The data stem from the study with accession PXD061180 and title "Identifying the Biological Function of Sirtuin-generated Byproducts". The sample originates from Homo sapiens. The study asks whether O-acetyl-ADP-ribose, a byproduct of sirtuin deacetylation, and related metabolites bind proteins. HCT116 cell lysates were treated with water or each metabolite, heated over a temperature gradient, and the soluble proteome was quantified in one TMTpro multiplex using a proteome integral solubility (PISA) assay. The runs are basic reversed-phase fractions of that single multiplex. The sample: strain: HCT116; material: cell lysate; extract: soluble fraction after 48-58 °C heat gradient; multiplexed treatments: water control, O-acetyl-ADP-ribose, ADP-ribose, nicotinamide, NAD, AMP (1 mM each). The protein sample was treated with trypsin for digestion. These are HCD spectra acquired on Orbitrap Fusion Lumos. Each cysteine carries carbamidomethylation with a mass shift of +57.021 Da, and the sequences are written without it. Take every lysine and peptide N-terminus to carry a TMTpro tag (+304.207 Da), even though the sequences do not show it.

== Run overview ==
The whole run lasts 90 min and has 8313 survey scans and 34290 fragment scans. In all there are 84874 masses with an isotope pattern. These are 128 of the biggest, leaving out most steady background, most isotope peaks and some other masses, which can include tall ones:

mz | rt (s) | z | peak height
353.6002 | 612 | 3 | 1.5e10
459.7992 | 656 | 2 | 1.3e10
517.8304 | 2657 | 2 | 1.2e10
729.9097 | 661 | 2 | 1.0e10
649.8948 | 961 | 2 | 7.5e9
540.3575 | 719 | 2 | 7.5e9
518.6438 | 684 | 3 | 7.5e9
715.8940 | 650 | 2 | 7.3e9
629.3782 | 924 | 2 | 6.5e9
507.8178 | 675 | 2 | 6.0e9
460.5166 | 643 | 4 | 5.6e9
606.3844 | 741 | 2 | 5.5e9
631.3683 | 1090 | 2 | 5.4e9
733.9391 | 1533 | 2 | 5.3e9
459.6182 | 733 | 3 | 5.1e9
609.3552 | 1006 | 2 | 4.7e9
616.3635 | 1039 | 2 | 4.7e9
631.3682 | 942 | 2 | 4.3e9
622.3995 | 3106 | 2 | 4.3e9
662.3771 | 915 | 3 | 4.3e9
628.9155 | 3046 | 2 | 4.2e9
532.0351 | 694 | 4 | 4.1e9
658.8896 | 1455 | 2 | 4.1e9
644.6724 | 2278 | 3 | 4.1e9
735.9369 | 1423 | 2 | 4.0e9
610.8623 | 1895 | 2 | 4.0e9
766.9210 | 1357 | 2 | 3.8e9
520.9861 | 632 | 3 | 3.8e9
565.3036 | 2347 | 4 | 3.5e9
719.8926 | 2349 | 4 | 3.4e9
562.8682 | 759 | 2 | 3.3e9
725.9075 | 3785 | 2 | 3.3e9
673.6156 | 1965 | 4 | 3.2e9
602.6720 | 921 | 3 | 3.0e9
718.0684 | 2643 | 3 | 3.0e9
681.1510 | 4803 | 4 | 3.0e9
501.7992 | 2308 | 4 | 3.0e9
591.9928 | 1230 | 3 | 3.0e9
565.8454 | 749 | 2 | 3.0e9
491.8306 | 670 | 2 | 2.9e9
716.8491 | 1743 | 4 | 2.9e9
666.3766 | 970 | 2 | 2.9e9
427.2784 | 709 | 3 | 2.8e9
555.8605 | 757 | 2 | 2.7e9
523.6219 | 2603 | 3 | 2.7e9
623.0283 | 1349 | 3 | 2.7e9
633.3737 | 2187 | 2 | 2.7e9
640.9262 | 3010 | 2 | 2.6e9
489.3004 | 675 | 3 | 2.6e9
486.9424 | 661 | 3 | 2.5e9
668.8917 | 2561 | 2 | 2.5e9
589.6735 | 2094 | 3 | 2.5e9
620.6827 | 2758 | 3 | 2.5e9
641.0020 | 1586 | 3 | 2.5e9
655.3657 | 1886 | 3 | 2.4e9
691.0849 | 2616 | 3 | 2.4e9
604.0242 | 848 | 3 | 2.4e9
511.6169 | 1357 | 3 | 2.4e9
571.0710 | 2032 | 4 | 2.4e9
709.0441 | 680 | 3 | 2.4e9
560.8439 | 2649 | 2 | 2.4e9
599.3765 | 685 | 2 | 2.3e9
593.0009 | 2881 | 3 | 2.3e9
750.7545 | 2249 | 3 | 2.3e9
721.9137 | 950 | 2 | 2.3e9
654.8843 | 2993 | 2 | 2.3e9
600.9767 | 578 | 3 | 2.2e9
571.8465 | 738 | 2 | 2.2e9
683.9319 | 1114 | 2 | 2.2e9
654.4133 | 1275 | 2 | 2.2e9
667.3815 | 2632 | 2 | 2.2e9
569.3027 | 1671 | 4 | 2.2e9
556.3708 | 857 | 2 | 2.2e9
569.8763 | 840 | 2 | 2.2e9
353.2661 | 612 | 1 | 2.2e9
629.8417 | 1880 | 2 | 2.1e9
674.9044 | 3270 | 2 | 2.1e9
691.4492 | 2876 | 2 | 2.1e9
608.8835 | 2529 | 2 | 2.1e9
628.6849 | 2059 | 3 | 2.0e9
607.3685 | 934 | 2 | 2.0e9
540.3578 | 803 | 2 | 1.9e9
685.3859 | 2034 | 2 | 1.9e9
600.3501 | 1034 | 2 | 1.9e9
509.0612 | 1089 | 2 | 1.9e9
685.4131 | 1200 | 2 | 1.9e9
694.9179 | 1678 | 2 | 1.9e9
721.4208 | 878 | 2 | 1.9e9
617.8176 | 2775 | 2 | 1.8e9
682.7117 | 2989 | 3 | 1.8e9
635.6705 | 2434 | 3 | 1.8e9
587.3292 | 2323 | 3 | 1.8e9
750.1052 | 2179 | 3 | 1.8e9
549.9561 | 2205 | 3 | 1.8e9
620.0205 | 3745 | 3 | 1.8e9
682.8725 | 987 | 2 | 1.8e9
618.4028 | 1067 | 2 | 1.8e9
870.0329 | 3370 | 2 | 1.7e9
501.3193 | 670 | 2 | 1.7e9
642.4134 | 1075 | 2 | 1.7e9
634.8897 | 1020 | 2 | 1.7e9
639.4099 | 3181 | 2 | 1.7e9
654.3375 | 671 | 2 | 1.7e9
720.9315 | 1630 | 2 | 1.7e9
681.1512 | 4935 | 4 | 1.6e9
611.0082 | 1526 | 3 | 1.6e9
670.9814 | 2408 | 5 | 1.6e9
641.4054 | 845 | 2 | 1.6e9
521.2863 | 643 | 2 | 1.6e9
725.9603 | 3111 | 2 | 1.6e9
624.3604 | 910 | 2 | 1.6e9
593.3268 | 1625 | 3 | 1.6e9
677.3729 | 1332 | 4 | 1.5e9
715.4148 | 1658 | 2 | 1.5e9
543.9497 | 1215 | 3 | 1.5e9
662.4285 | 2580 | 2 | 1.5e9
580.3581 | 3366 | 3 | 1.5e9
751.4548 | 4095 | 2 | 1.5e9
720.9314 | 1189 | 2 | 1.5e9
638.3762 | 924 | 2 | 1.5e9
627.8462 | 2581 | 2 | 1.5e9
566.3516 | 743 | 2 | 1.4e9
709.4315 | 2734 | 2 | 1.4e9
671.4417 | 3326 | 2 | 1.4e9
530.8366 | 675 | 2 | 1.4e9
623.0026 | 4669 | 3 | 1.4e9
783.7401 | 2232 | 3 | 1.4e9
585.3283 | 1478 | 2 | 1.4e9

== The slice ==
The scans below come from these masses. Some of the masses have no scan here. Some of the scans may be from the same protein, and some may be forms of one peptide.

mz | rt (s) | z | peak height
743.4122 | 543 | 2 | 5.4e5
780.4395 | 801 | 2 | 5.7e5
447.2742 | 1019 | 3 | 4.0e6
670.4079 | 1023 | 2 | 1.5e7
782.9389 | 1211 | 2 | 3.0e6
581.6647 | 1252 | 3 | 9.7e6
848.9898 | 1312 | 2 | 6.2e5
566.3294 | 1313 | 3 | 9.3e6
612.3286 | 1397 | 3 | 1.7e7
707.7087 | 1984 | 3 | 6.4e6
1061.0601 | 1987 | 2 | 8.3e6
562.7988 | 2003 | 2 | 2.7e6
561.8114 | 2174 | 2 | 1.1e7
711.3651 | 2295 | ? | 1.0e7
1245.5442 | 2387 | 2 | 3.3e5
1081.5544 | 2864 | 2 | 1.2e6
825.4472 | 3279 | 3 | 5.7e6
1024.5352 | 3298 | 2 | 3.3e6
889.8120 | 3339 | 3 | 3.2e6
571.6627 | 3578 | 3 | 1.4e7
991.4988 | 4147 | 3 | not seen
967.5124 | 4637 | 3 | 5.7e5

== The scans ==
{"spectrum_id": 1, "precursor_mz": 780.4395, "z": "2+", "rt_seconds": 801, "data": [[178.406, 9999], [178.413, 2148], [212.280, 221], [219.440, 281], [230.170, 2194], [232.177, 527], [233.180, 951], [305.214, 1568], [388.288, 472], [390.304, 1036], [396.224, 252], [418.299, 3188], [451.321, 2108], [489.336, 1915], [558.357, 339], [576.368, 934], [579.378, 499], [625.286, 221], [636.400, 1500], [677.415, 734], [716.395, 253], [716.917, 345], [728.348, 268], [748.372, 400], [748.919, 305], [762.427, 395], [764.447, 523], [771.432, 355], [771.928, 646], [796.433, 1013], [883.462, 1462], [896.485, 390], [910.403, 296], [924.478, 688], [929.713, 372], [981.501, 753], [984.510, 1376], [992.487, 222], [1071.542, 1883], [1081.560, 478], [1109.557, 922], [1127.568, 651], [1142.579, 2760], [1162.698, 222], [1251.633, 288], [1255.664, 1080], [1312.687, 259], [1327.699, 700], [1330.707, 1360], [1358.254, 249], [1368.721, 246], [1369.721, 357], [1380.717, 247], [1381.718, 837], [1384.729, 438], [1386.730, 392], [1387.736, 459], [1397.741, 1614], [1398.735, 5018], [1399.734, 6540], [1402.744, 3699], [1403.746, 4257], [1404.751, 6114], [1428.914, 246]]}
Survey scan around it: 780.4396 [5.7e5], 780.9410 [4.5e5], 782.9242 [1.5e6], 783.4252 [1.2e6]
Labelled peaks: cleaved tag at 305.214, a1 at 390.304, b1 at 418.299, y1 at 451.321, b2 at 489.336, b3-H2O at 558.357, b3 at 576.368, y2 at 579.378, y3 at 636.400, b4 at 677.415, b5 at 764.447, prec-H2O^2+ at 771.432, prec-NH3^2+ at 771.928, y4 at 796.433, y5 at 883.462, a6 at 896.485, b6 at 924.478, b7 at 981.501, y6 at 984.510, y7 at 1071.542, a8 at 1081.560, b8 at 1109.557, y8 at 1142.579
Plausible peptides:
1) LASTSCGQK | very high

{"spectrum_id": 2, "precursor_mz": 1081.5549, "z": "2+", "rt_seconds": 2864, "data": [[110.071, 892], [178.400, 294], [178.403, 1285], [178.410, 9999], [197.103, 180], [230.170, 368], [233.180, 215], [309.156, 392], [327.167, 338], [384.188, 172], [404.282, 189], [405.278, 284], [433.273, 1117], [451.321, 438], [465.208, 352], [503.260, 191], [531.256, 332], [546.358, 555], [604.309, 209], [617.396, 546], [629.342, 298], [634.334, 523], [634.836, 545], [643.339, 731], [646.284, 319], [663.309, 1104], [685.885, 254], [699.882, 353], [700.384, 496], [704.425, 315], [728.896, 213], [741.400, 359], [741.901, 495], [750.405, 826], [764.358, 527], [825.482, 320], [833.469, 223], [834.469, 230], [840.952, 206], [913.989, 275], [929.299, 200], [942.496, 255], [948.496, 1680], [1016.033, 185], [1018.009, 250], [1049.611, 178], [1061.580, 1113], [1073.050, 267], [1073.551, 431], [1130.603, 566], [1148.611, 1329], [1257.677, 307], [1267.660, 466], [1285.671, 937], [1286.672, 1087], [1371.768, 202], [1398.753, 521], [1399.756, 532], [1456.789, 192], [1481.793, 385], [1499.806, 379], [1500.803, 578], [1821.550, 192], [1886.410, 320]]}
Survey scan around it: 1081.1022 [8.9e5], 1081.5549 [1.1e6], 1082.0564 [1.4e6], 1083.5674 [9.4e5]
Labelled peaks: imm H at 110.071, internal-PTQ-H2O at 309.156, internal-PTQ at 327.167, internal-PTQG at 384.188, a1 at 405.278, b1 at 433.273, y4 at 465.208, internal-PTQGF at 531.256, b2 at 546.358, b3 at 617.396, b9-H2O^2+ at 634.334, b9-H2O^2+ iso1 at 634.836, b9^2+ at 643.339, y6-NH3 at 646.284, y6 at 663.309, b10^2+ at 699.882, b10^2+ iso1 at 700.384, b4 at 704.425, b11-H2O^2+ at 741.400, b11-H2O^2+ iso1 at 741.901, b11^2+ at 750.405, y7 at 764.358, b5 at 833.469, b5 iso1 at 834.469, b6 at 948.496, b7 at 1061.580, prec-NH3^2+ at 1073.050, prec-NH3^2+ iso1 at 1073.551, b8-H2O at 1130.603, b8 at 1148.611, a9 at 1257.677, b9-H2O at 1267.660, b9 at 1285.671, b9 iso1 at 1286.672, b10 at 1398.753, b10 iso1 at 1399.756, b11-H2O at 1481.793, b11 at 1499.806, b11 iso1 at 1500.803
Plausible peptides:
1) QLASEDISHITPTQGFN | very high

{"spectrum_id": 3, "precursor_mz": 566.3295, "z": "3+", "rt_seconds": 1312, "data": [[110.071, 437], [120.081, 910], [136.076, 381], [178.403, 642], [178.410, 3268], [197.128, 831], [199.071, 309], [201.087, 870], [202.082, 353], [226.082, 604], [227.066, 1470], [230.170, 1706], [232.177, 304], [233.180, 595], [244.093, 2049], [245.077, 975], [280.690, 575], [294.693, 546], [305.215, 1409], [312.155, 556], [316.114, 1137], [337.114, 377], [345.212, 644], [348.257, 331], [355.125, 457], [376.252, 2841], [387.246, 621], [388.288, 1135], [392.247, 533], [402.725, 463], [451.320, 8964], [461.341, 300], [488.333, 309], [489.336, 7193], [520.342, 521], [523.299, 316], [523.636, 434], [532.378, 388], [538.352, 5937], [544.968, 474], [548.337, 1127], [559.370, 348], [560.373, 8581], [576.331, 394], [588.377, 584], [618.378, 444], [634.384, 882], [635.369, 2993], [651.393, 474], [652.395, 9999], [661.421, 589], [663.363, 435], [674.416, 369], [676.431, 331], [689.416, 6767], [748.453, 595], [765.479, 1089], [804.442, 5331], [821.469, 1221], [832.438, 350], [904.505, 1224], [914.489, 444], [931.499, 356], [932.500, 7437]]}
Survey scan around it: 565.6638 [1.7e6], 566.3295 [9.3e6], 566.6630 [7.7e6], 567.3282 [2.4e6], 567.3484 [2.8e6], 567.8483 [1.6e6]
Labelled peaks: internal-AE at 201.087, internal-NS at 202.082, internal-ED-H2O at 227.066, internal-DQ at 244.093, internal-ED at 245.077, cleaved tag at 305.215, internal-AED at 316.114, a1 at 348.257, b1 at 376.252, y1 at 451.320, a2 at 461.341, b2 at 489.336, y2-H2O at 520.342, a3 at 532.378, y2 at 538.352, b3 at 560.373, y3-H2O at 634.384, y3-NH3 at 635.369, y3 at 652.395, a4 at 661.421, b4 at 689.416, y4-NH3 at 748.453, y4 at 765.479, b5 at 804.442, a6 at 904.505, b6-H2O at 914.489, b6 at 932.500
Plausible peptides:
1) ALAEDQINSK | very high

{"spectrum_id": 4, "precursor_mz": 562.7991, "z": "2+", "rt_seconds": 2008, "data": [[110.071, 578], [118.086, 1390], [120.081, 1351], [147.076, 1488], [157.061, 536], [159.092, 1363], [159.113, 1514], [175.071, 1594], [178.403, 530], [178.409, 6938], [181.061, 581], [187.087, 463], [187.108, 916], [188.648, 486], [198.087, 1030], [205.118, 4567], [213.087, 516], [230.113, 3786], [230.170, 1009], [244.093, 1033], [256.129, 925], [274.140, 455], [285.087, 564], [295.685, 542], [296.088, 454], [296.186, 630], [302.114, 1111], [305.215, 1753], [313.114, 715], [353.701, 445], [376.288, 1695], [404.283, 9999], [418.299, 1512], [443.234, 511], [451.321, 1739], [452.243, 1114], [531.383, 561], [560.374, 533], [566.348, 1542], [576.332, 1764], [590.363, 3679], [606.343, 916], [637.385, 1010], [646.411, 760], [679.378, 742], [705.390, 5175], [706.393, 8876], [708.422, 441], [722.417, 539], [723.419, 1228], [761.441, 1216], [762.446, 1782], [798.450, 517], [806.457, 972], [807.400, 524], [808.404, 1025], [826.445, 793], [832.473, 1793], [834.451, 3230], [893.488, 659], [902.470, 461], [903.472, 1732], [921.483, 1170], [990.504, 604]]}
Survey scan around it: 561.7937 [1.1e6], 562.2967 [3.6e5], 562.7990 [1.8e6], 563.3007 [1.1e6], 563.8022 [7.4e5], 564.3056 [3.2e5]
Labelled peaks: y1 at 118.086, imm W at 159.092, y2-H2O at 187.108, y2 at 205.118, y3-H2O at 274.140, cleaved tag at 305.215, a1 at 376.288, b1 at 404.283, b2 at 590.363, b3 at 705.390, b5-H2O at 902.470
Plausible peptides:
1) VWDQSSV | very low

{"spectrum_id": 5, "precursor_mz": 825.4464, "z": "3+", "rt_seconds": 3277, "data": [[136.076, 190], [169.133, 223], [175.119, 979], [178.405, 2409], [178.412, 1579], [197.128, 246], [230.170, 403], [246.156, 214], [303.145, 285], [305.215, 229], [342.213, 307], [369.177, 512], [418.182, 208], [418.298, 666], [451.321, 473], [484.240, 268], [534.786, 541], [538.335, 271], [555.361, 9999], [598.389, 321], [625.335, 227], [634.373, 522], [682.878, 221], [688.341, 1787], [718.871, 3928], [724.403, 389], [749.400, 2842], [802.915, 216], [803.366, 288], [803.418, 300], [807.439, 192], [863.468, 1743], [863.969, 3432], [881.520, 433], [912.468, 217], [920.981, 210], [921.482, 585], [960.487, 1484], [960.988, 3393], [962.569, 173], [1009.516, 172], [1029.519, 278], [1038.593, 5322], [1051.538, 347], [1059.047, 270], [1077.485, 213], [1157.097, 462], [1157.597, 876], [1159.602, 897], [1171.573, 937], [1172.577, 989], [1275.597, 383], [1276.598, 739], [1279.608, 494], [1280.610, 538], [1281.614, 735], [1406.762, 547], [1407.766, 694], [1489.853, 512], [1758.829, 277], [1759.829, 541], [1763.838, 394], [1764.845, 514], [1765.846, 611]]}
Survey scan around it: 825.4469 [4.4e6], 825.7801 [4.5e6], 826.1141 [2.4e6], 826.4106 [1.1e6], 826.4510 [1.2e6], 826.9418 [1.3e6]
Labelled peaks: imm Y at 136.076, internal-PV-CO at 169.133, y1 at 175.119, internal-PV at 197.128, y2 at 246.156, cleaved tag at 305.215, y3-NH3 at 342.213, internal-PGVD at 369.177, b1 at 418.298, internal-PALSD at 484.240, b6^2+ at 534.786, y5-NH3 at 538.335, y5 at 555.361, b3 at 634.373, b10^2+ at 718.871, b4 at 749.400, b12^2+ at 802.915, b12^2+ iso1 at 803.418, y16^2+ at 863.468, y16^2+ iso1 at 863.969, b5 at 912.468, y17^2+ at 920.981, b15^2+ at 960.487, y10 at 1038.593, b6-NH3 at 1051.538, y14 at 1406.762, y14 iso1 at 1407.766
Plausible peptides:
1) LTDDYRPGVDPALSDPVLAR | very high

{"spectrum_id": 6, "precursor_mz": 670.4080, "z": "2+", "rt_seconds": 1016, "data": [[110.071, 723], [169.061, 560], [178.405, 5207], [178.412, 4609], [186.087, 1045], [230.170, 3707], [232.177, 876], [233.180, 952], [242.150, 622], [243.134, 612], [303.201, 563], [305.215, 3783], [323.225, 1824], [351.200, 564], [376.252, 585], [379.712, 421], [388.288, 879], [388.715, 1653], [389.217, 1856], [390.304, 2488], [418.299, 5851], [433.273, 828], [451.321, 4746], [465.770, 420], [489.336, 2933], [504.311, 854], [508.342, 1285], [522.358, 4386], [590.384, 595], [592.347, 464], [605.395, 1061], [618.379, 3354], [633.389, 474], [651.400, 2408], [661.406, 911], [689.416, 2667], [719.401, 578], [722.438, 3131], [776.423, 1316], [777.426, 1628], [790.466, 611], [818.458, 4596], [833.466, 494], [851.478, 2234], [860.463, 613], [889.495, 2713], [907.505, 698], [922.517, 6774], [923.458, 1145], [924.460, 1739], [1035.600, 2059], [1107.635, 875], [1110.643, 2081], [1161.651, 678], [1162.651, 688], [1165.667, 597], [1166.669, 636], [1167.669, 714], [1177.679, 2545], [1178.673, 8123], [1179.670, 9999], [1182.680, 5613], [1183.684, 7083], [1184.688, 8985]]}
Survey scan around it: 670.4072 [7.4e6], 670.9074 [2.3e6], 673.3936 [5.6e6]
Labelled peaks: cleaved tag at 305.215, a1 at 390.304, b1 at 418.299, y1 at 451.321, b2 at 489.336, y2 at 522.358, a3 at 590.384, b3 at 618.379, y3-H2O at 633.389, y3 at 651.400, prec-H2O^2+ at 661.406, b4 at 689.416, y4 at 722.438, a5 at 790.466, b5 at 818.458, y5-H2O at 833.466, y5 at 851.478, b6 at 889.495, y6 at 922.517
Plausible peptides:
1) IAEAEAK | very high

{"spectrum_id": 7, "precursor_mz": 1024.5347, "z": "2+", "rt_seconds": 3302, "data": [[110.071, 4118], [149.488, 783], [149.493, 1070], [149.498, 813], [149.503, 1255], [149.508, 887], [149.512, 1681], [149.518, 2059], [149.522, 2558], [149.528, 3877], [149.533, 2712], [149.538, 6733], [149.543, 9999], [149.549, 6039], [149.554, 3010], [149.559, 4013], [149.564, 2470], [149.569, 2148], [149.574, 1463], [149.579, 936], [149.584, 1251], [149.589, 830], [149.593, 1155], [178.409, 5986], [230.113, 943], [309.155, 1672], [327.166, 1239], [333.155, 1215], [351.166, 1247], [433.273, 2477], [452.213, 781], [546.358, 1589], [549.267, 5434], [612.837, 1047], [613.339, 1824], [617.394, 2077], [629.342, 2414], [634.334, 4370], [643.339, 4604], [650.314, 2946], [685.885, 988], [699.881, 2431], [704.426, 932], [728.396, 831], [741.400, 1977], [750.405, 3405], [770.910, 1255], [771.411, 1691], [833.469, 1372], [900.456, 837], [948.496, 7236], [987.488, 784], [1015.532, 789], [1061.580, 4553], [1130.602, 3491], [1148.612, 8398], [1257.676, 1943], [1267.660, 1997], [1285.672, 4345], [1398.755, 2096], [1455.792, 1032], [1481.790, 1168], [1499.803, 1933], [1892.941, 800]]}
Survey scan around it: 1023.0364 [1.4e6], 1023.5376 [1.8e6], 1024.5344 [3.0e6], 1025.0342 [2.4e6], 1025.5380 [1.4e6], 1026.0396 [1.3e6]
Compared with scan 2, this peptide measures about 114.04 Da lighter. Shared peaks include scan 2's b7, b8, b9, b9^2+, b10, b10^2+, b11 and b11^2+. Moved by the same mass: scan 2's y4 to 351.166 (y3 here), y6 to 549.267 (y5 here), y7 to 650.314 (y6 here).
Labelled peaks: imm H at 110.071, internal-TQ at 230.113, internal-PTQ-H2O at 309.155, internal-PTQ at 327.166, y3-H2O at 333.155, y3 at 351.166, b1 at 433.273, y4 at 452.213, b2 at 546.358, y5 at 549.267, b3 at 617.394, b9-H2O^2+ at 634.334, b9^2+ at 643.339, y6 at 650.314, b10^2+ at 699.881, b4 at 704.426, b11-H2O^2+ at 741.400, b11^2+ at 750.405, b5 at 833.469, y8 at 900.456, b6 at 948.496, y9 at 987.488, prec-H2O^2+ at 1015.532, b7 at 1061.580, b8-H2O at 1130.602, b8 at 1148.612, a9 at 1257.676, b9-H2O at 1267.660, b9 at 1285.672, b10 at 1398.755, b11-H2O at 1481.790, b11 at 1499.803
Plausible peptides:
1) QLASEDISHITPTQGF | very high

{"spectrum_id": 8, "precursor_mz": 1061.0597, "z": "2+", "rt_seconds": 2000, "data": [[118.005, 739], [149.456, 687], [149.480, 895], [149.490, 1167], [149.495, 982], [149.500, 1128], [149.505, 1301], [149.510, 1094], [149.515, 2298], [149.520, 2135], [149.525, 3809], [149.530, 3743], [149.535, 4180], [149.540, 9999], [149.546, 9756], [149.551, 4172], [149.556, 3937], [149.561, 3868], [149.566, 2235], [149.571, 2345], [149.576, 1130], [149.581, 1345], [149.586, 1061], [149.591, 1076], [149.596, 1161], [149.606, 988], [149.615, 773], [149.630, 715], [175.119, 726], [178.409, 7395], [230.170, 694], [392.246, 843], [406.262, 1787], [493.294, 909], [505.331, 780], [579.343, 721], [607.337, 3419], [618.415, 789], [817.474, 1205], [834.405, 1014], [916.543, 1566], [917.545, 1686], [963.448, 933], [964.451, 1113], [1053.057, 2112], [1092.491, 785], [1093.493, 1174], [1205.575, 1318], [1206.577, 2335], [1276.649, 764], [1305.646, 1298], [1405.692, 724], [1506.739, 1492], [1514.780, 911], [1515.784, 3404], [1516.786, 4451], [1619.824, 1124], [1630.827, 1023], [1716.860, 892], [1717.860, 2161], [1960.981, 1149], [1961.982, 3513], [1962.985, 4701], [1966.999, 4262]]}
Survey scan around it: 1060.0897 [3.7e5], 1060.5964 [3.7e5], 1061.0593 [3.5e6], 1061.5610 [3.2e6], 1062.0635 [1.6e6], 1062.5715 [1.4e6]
Labelled peaks: y1 at 175.119, b1 at 406.262, b2 at 493.294, a3 at 579.343, b3 at 607.337, b5 at 817.474, y9 at 834.405, b6 at 916.543, b6 iso1 at 917.545, y10 at 963.448, y10 iso1 at 964.451, y11 at 1092.491, y12 at 1205.575, y15 at 1514.780
Plausible peptides:
1) TSNPLVLEEASASQAGSR | high

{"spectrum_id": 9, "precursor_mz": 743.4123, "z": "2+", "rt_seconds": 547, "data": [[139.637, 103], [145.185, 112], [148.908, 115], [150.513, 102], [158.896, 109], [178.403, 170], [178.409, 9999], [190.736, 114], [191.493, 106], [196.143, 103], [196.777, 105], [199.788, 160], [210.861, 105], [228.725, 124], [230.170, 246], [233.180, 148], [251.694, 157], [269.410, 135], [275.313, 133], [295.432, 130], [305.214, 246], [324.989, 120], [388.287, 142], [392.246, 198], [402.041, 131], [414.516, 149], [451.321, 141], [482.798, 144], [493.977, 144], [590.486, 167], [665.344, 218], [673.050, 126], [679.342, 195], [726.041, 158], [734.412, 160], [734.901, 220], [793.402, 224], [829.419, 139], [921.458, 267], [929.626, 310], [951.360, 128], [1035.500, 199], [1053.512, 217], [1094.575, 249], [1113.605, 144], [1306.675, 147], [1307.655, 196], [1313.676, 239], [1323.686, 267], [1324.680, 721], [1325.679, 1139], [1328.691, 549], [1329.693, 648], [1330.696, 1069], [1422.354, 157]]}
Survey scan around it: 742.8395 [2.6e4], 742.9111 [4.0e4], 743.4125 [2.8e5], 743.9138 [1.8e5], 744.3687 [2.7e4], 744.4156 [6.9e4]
Labelled peaks: cleaved tag at 305.214, b1 at 392.246, y1 at 451.321, b4 at 665.344, prec-H2O^2+ at 734.412, prec-NH3^2+ at 734.901, b5 at 793.402, b6 at 921.458, b7 at 1035.500, y7 at 1094.575
Plausible peptides:
1) SSGEQQNK | high

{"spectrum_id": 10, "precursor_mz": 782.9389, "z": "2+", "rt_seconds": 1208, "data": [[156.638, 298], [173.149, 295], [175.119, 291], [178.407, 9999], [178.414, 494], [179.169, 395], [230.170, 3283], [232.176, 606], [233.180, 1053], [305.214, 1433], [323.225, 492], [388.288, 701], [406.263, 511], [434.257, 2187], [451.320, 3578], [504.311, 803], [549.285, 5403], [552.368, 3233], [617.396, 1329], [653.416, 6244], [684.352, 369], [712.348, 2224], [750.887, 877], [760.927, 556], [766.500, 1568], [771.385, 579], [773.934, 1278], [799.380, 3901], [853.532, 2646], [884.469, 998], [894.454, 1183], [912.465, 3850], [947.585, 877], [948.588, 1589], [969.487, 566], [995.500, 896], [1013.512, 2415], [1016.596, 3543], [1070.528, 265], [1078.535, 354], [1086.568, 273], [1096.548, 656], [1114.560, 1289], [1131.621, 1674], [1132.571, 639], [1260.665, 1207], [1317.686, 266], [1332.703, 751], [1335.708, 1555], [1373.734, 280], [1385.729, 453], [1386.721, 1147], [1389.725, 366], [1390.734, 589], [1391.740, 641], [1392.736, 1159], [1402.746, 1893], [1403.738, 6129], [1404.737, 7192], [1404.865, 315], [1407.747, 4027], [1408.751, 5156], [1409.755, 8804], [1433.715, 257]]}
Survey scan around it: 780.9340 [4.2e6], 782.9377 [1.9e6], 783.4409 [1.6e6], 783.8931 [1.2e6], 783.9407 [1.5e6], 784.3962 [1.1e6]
Labelled peaks: cleaved tag at 305.214, a1 at 406.263, b1 at 434.257, y1 at 451.320, b2 at 549.285, y2 at 552.368, y3 at 653.416, a3 at 684.352, b3 at 712.348, y4 at 766.500, a4 at 771.385, prec-H2O^2+ at 773.934, b4 at 799.380, y5 at 853.532, a5 at 884.469, b5-H2O at 894.454, b5 at 912.465, b6-H2O at 995.500, b6 at 1013.512, y6 at 1016.596, a7 at 1086.568, b7-H2O at 1096.548, b7 at 1114.560, y7 at 1131.621
Plausible peptides:
1) EDYSITTK | very high

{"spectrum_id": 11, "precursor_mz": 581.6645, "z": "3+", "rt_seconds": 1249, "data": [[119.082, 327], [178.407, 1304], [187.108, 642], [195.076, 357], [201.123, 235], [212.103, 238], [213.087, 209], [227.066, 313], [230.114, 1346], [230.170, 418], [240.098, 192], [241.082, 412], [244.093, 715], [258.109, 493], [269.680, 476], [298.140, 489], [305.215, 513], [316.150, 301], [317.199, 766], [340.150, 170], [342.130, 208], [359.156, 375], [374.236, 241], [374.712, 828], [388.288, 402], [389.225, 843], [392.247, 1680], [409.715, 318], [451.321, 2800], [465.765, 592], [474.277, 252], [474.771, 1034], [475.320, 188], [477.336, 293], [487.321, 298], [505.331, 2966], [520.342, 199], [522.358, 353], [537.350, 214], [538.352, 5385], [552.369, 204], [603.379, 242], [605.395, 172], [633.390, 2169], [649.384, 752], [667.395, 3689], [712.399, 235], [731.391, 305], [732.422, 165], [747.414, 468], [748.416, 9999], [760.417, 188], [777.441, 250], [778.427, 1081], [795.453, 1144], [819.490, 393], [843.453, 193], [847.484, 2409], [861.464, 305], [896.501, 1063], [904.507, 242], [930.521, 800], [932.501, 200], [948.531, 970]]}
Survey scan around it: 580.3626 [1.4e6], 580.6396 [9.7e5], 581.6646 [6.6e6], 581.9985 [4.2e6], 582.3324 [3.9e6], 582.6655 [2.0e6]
Labelled peaks: internal-VT at 201.123, internal-TQ-H2O at 212.103, internal-TQ at 230.114, internal-QE-H2O at 240.098, internal-QD at 244.093, internal-QE at 258.109, y2^2+ at 269.680, internal-DVT-H2O at 298.140, cleaved tag at 305.215, internal-DVT at 316.150, internal-TQE at 359.156, y4-H2O^2+ at 389.225, b1 at 392.247, y1 at 451.321, a2 at 477.336, b2-H2O at 487.321, b2 at 505.331, y2-H2O at 520.342, y2 at 538.352, a3 at 605.395, b3 at 633.390, y3-H2O at 649.384, y3 at 667.395, b4-NH3 at 731.391, b4 at 748.416, y4-H2O at 777.441, y4-NH3 at 778.427, y4 at 795.453, a5 at 819.490, b5 at 847.484, y5 at 896.501, b6-H2O at 930.521, b6 at 948.531
Plausible peptides:
1) SIQDVTQESK | very high

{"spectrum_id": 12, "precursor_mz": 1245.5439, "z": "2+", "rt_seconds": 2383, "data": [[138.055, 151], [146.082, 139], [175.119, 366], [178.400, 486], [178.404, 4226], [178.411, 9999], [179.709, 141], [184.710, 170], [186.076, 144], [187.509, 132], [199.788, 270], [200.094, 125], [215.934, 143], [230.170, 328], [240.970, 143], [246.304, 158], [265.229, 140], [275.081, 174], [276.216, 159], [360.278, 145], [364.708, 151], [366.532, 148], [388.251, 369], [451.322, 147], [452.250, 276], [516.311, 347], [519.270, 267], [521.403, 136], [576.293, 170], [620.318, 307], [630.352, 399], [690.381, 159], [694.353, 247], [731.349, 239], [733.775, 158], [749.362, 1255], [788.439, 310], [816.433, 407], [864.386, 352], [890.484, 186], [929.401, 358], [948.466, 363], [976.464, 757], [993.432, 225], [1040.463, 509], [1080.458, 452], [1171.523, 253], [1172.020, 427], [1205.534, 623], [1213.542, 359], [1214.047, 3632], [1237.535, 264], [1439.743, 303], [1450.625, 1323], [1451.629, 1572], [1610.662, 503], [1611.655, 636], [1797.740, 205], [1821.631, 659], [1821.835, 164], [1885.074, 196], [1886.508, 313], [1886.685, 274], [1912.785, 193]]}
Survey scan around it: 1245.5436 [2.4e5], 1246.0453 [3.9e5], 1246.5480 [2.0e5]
Labelled peaks: y1 at 175.119, b1 at 452.250, b2-CH4SO at 516.311, y4 at 519.270, y5 at 620.318, b3-CH4SO at 630.352, b3 at 694.353, y6-H2O at 731.349, y6 at 749.362, b4-CH4SO at 816.433, y7 at 864.386, b5-CH4SO at 976.464, y8 at 993.432, b5 at 1040.463, y9 at 1080.458, prec-CH4SO^2+ at 1213.542, y12 at 1450.625, y12 iso1 at 1451.629, y13 at 1610.662, y13 iso1 at 1611.655
Plausible peptides:
1) M[Oxidation]QNWCPSWSEDETLCAR | very high

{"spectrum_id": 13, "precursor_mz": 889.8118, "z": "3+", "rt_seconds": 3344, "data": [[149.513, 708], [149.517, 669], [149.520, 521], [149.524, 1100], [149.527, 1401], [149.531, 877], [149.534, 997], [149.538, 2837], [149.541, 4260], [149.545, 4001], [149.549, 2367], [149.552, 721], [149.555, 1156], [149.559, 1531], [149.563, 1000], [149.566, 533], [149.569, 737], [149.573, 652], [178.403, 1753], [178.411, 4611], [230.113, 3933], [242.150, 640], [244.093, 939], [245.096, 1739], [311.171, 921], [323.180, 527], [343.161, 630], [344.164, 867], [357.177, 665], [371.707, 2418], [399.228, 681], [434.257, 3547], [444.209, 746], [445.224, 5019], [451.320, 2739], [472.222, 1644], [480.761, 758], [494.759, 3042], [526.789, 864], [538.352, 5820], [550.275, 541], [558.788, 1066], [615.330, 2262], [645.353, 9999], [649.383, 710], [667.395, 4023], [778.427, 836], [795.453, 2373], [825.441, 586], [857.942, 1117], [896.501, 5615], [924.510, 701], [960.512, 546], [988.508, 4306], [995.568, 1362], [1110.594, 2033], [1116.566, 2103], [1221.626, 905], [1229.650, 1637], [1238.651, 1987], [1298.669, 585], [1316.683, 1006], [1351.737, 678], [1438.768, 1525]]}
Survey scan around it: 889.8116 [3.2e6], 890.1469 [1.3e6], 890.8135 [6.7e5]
Against scan 11, this peptide measures about 924.44 Da heavier. The peaks in common include that scan's y1, y2, y3, y4 and y5. Shifted by that mass: that scan's b1 to 1316.683 (b9 here).
Labelled peaks: internal-TQ at 230.113, internal-QL at 242.150, internal-QD at 244.093, internal-PM[Oxidation] at 245.096, internal-QDV at 343.161, internal-PM[Oxidation]V at 344.164, internal-IQD at 357.177, b1 at 434.257, internal-SIQD at 444.209, y1 at 451.320, internal-PM[Oxidation]VQ at 472.222, y2 at 538.352, b3 at 645.353, y3-H2O at 649.383, y3 at 667.395, y4-NH3 at 778.427, y4 at 795.453, b5-CH4SO at 825.441, y5 at 896.501, b6-CH4SO at 924.510, a6 at 960.512, b6 at 988.508, y6 at 995.568, y7 at 1110.594, b7 at 1116.566, y8-NH3 at 1221.626, b8 at 1229.650, y8 at 1238.651, b9-H2O at 1298.669, b9 at 1316.683, y9 at 1351.737, y10 at 1438.768
Plausible peptides:
1) EPNPM[Oxidation]VQLSIQDVTQESK | very high

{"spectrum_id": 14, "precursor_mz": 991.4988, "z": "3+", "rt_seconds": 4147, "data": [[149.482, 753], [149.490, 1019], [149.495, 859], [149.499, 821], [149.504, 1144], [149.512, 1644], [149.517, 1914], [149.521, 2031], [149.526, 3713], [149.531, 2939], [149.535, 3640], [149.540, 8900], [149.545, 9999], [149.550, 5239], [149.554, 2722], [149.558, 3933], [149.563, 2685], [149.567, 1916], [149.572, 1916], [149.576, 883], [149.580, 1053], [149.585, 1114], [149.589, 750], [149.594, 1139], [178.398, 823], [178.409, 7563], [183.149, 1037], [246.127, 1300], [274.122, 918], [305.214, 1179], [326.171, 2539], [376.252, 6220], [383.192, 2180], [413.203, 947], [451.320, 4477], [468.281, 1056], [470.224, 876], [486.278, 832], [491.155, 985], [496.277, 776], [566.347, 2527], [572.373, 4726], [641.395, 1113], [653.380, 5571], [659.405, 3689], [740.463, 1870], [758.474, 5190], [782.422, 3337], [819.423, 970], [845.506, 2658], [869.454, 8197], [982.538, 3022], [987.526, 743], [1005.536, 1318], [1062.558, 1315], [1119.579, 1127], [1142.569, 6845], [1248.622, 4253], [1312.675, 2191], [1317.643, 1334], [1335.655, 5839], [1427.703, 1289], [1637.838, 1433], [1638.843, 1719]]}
Labelled peaks: internal-IC-CO at 246.127, internal-IC at 274.122, cleaved tag at 305.214, internal-PLD at 326.171, b1 at 376.252, internal-PLDG at 383.192, internal-SPLD at 413.203, y1 at 451.320, internal-PLDGI at 496.277, y2 at 566.347, b3 at 572.373, b4-H2O at 641.395, y3 at 653.380, b4 at 659.405, b5-H2O at 740.463, b5 at 758.474, y4 at 782.422, y12^2+ at 819.423, b6 at 845.506, y5 at 869.454, y6 at 982.538, b7-H2O at 987.526, b7 at 1005.536, b8 at 1062.558, b9 at 1119.579, y7 at 1142.569, b10 at 1248.622, y9 at 1312.675, b11-H2O at 1317.643, b11 at 1335.655, y10 at 1427.703, y12 at 1637.838, y12 iso1 at 1638.843
Plausible peptides:
1) APVSVSCGGESPLDGICLSESDK | very high

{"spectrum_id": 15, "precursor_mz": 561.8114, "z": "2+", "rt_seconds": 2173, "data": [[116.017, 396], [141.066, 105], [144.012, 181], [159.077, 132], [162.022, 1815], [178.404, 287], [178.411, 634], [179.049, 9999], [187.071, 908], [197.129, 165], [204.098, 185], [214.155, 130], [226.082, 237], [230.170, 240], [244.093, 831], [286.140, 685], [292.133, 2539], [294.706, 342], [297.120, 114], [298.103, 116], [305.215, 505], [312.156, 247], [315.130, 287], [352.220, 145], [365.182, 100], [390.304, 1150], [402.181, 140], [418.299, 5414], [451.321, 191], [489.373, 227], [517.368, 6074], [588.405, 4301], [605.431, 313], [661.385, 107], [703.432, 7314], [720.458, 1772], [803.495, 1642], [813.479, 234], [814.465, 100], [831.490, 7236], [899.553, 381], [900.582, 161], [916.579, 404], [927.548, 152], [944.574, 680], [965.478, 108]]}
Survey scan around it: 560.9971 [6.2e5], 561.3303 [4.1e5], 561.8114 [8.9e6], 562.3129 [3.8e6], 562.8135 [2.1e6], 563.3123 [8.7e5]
Labelled peaks: internal-AD-CO at 159.077, y1 at 179.049, internal-AD at 187.071, internal-DQ at 244.093, internal-VAD at 286.140, y2 at 292.133, cleaved tag at 305.215, internal-ADQ at 315.130, a1 at 390.304, y3-H2O at 402.181, b1 at 418.299, a2 at 489.373, b2 at 517.368, b3 at 588.405, b4 at 703.432, a5 at 803.495, b5-H2O at 813.479, b5-NH3 at 814.465, b5 at 831.490, a6 at 916.579, b6-NH3 at 927.548, b6 at 944.574
Plausible peptides:
1) LVADQLC | high

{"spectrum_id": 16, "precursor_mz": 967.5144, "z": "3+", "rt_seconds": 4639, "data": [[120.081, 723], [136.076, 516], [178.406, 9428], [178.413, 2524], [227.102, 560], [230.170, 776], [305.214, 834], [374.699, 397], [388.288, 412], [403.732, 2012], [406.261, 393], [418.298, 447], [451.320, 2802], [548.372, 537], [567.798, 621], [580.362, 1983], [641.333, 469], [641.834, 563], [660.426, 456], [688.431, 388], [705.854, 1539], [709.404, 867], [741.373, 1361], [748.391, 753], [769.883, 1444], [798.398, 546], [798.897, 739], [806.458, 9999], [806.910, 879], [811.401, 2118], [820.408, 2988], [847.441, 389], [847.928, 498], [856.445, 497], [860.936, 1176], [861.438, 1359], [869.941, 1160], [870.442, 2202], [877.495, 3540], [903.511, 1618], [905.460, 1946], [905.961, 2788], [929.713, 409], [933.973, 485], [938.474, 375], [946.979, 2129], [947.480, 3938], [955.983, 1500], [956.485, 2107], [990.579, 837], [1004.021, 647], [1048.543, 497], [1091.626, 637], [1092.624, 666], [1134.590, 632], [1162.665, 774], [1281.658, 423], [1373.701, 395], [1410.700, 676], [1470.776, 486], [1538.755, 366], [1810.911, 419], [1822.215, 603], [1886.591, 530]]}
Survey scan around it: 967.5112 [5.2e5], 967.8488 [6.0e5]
Labelled peaks: imm F at 120.081, internal-PE at 227.102, cleaved tag at 305.214, b4^2+ at 374.699, y4^2+ at 403.732, y1 at 451.320, b7^2+ at 567.798, y2 at 580.362, b8^2+ at 641.333, b8^2+ iso1 at 641.834, b9^2+ at 705.854, y3 at 709.404, b10^2+ at 741.373, b4 at 748.391, b11^2+ at 769.883, y4 at 806.458, b12-H2O^2+ at 811.401, b12^2+ at 820.408, b13-H2O^2+ at 860.936, b13-H2O^2+ iso1 at 861.438, b13^2+ at 869.941, b13^2+ iso1 at 870.442, y5 at 877.495, b14^2+ at 905.460, b14^2+ iso1 at 905.961, b15-H2O^2+ at 946.979, b15-H2O^2+ iso1 at 947.480, b15^2+ at 955.983, b15^2+ iso1 at 956.485, y6 at 990.579, b16-NH3^2+ at 1004.021, y7 at 1091.626, y7 iso1 at 1092.624, b7 at 1134.590, y8 at 1162.665, b8 at 1281.658, b9 at 1410.700, b11 at 1538.755
Plausible peptides:
1) GRDDCLLFEAGTVATLAPEEK | very high

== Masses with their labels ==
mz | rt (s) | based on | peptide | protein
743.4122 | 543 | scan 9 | SSGEQQNK | DAXX
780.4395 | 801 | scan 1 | LASTSCGQK | TACC1
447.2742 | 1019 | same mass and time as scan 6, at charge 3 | IAEAEAK | UBAP1
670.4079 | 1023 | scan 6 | IAEAEAK | UBAP1
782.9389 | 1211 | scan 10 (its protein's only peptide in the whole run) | EDYSITTK | DDX23 (rests on one peptide)
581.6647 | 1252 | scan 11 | SIQDVTQESK | ESYT1
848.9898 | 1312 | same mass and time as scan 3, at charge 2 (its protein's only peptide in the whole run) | ALAEDQINSK | CRPPA (rests on one peptide)
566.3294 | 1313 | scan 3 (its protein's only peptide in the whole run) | ALAEDQINSK | CRPPA (rests on one peptide)
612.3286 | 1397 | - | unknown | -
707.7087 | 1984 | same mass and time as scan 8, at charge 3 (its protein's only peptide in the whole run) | TSNPLVLEEASASQAGSR | ABCF3 (rests on one peptide)
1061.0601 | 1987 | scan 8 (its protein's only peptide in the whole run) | TSNPLVLEEASASQAGSR | ABCF3 (rests on one peptide)
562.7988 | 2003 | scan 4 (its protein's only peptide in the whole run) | VWDQSSV (only a guess) | CIT, if the peptide is right (rests on one peptide)
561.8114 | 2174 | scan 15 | LVADQLC | ESYT1 (or a close relative)
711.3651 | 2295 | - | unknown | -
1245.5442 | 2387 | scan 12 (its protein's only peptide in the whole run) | M[Oxidation]QNWCPSWSEDETLCAR | EIF2A (rests on one peptide)
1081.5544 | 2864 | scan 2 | QLASEDISHITPTQGFN | ARL3
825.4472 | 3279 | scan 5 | LTDDYRPGVDPALSDPVLAR | DAXX
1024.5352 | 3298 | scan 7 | QLASEDISHITPTQGF | ARL3
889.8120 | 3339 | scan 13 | EPNPM[Oxidation]VQLSIQDVTQESK | ESYT1
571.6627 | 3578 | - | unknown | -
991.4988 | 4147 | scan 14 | APVSVSCGGESPLDGICLSESDK | TACC1
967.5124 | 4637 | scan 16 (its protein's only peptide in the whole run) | GRDDCLLFEAGTVATLAPEEK | SYNJ2 (rests on one peptide)

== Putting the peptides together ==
- Scans 1 and 14: 2 peptides of Transforming acidic coiled-coil-containing protein 1 (TACC1, O75410). These scans cover residues 509-517 and 581-603 of its 805 residues.
- Scans 2 and 7: 2 peptides of ADP-ribosylation factor-like protein 3 (ARL3, P36405). These scans cover residues 36-52 of its 182 residues.
- Scans 5 and 9: 2 peptides of Death domain-associated protein 6 (DAXX, Q9UER7). These scans cover residues 340-359 and 517-524 of its 740 residues.
- Scans 11, 13 and 15: 3 peptides of Extended synaptotagmin-1 (ESYT1, Q9BSJ8). These scans cover residues 498-515 and 884-890 of its 1104 residues. 1 of the peptides could also come from a close relative.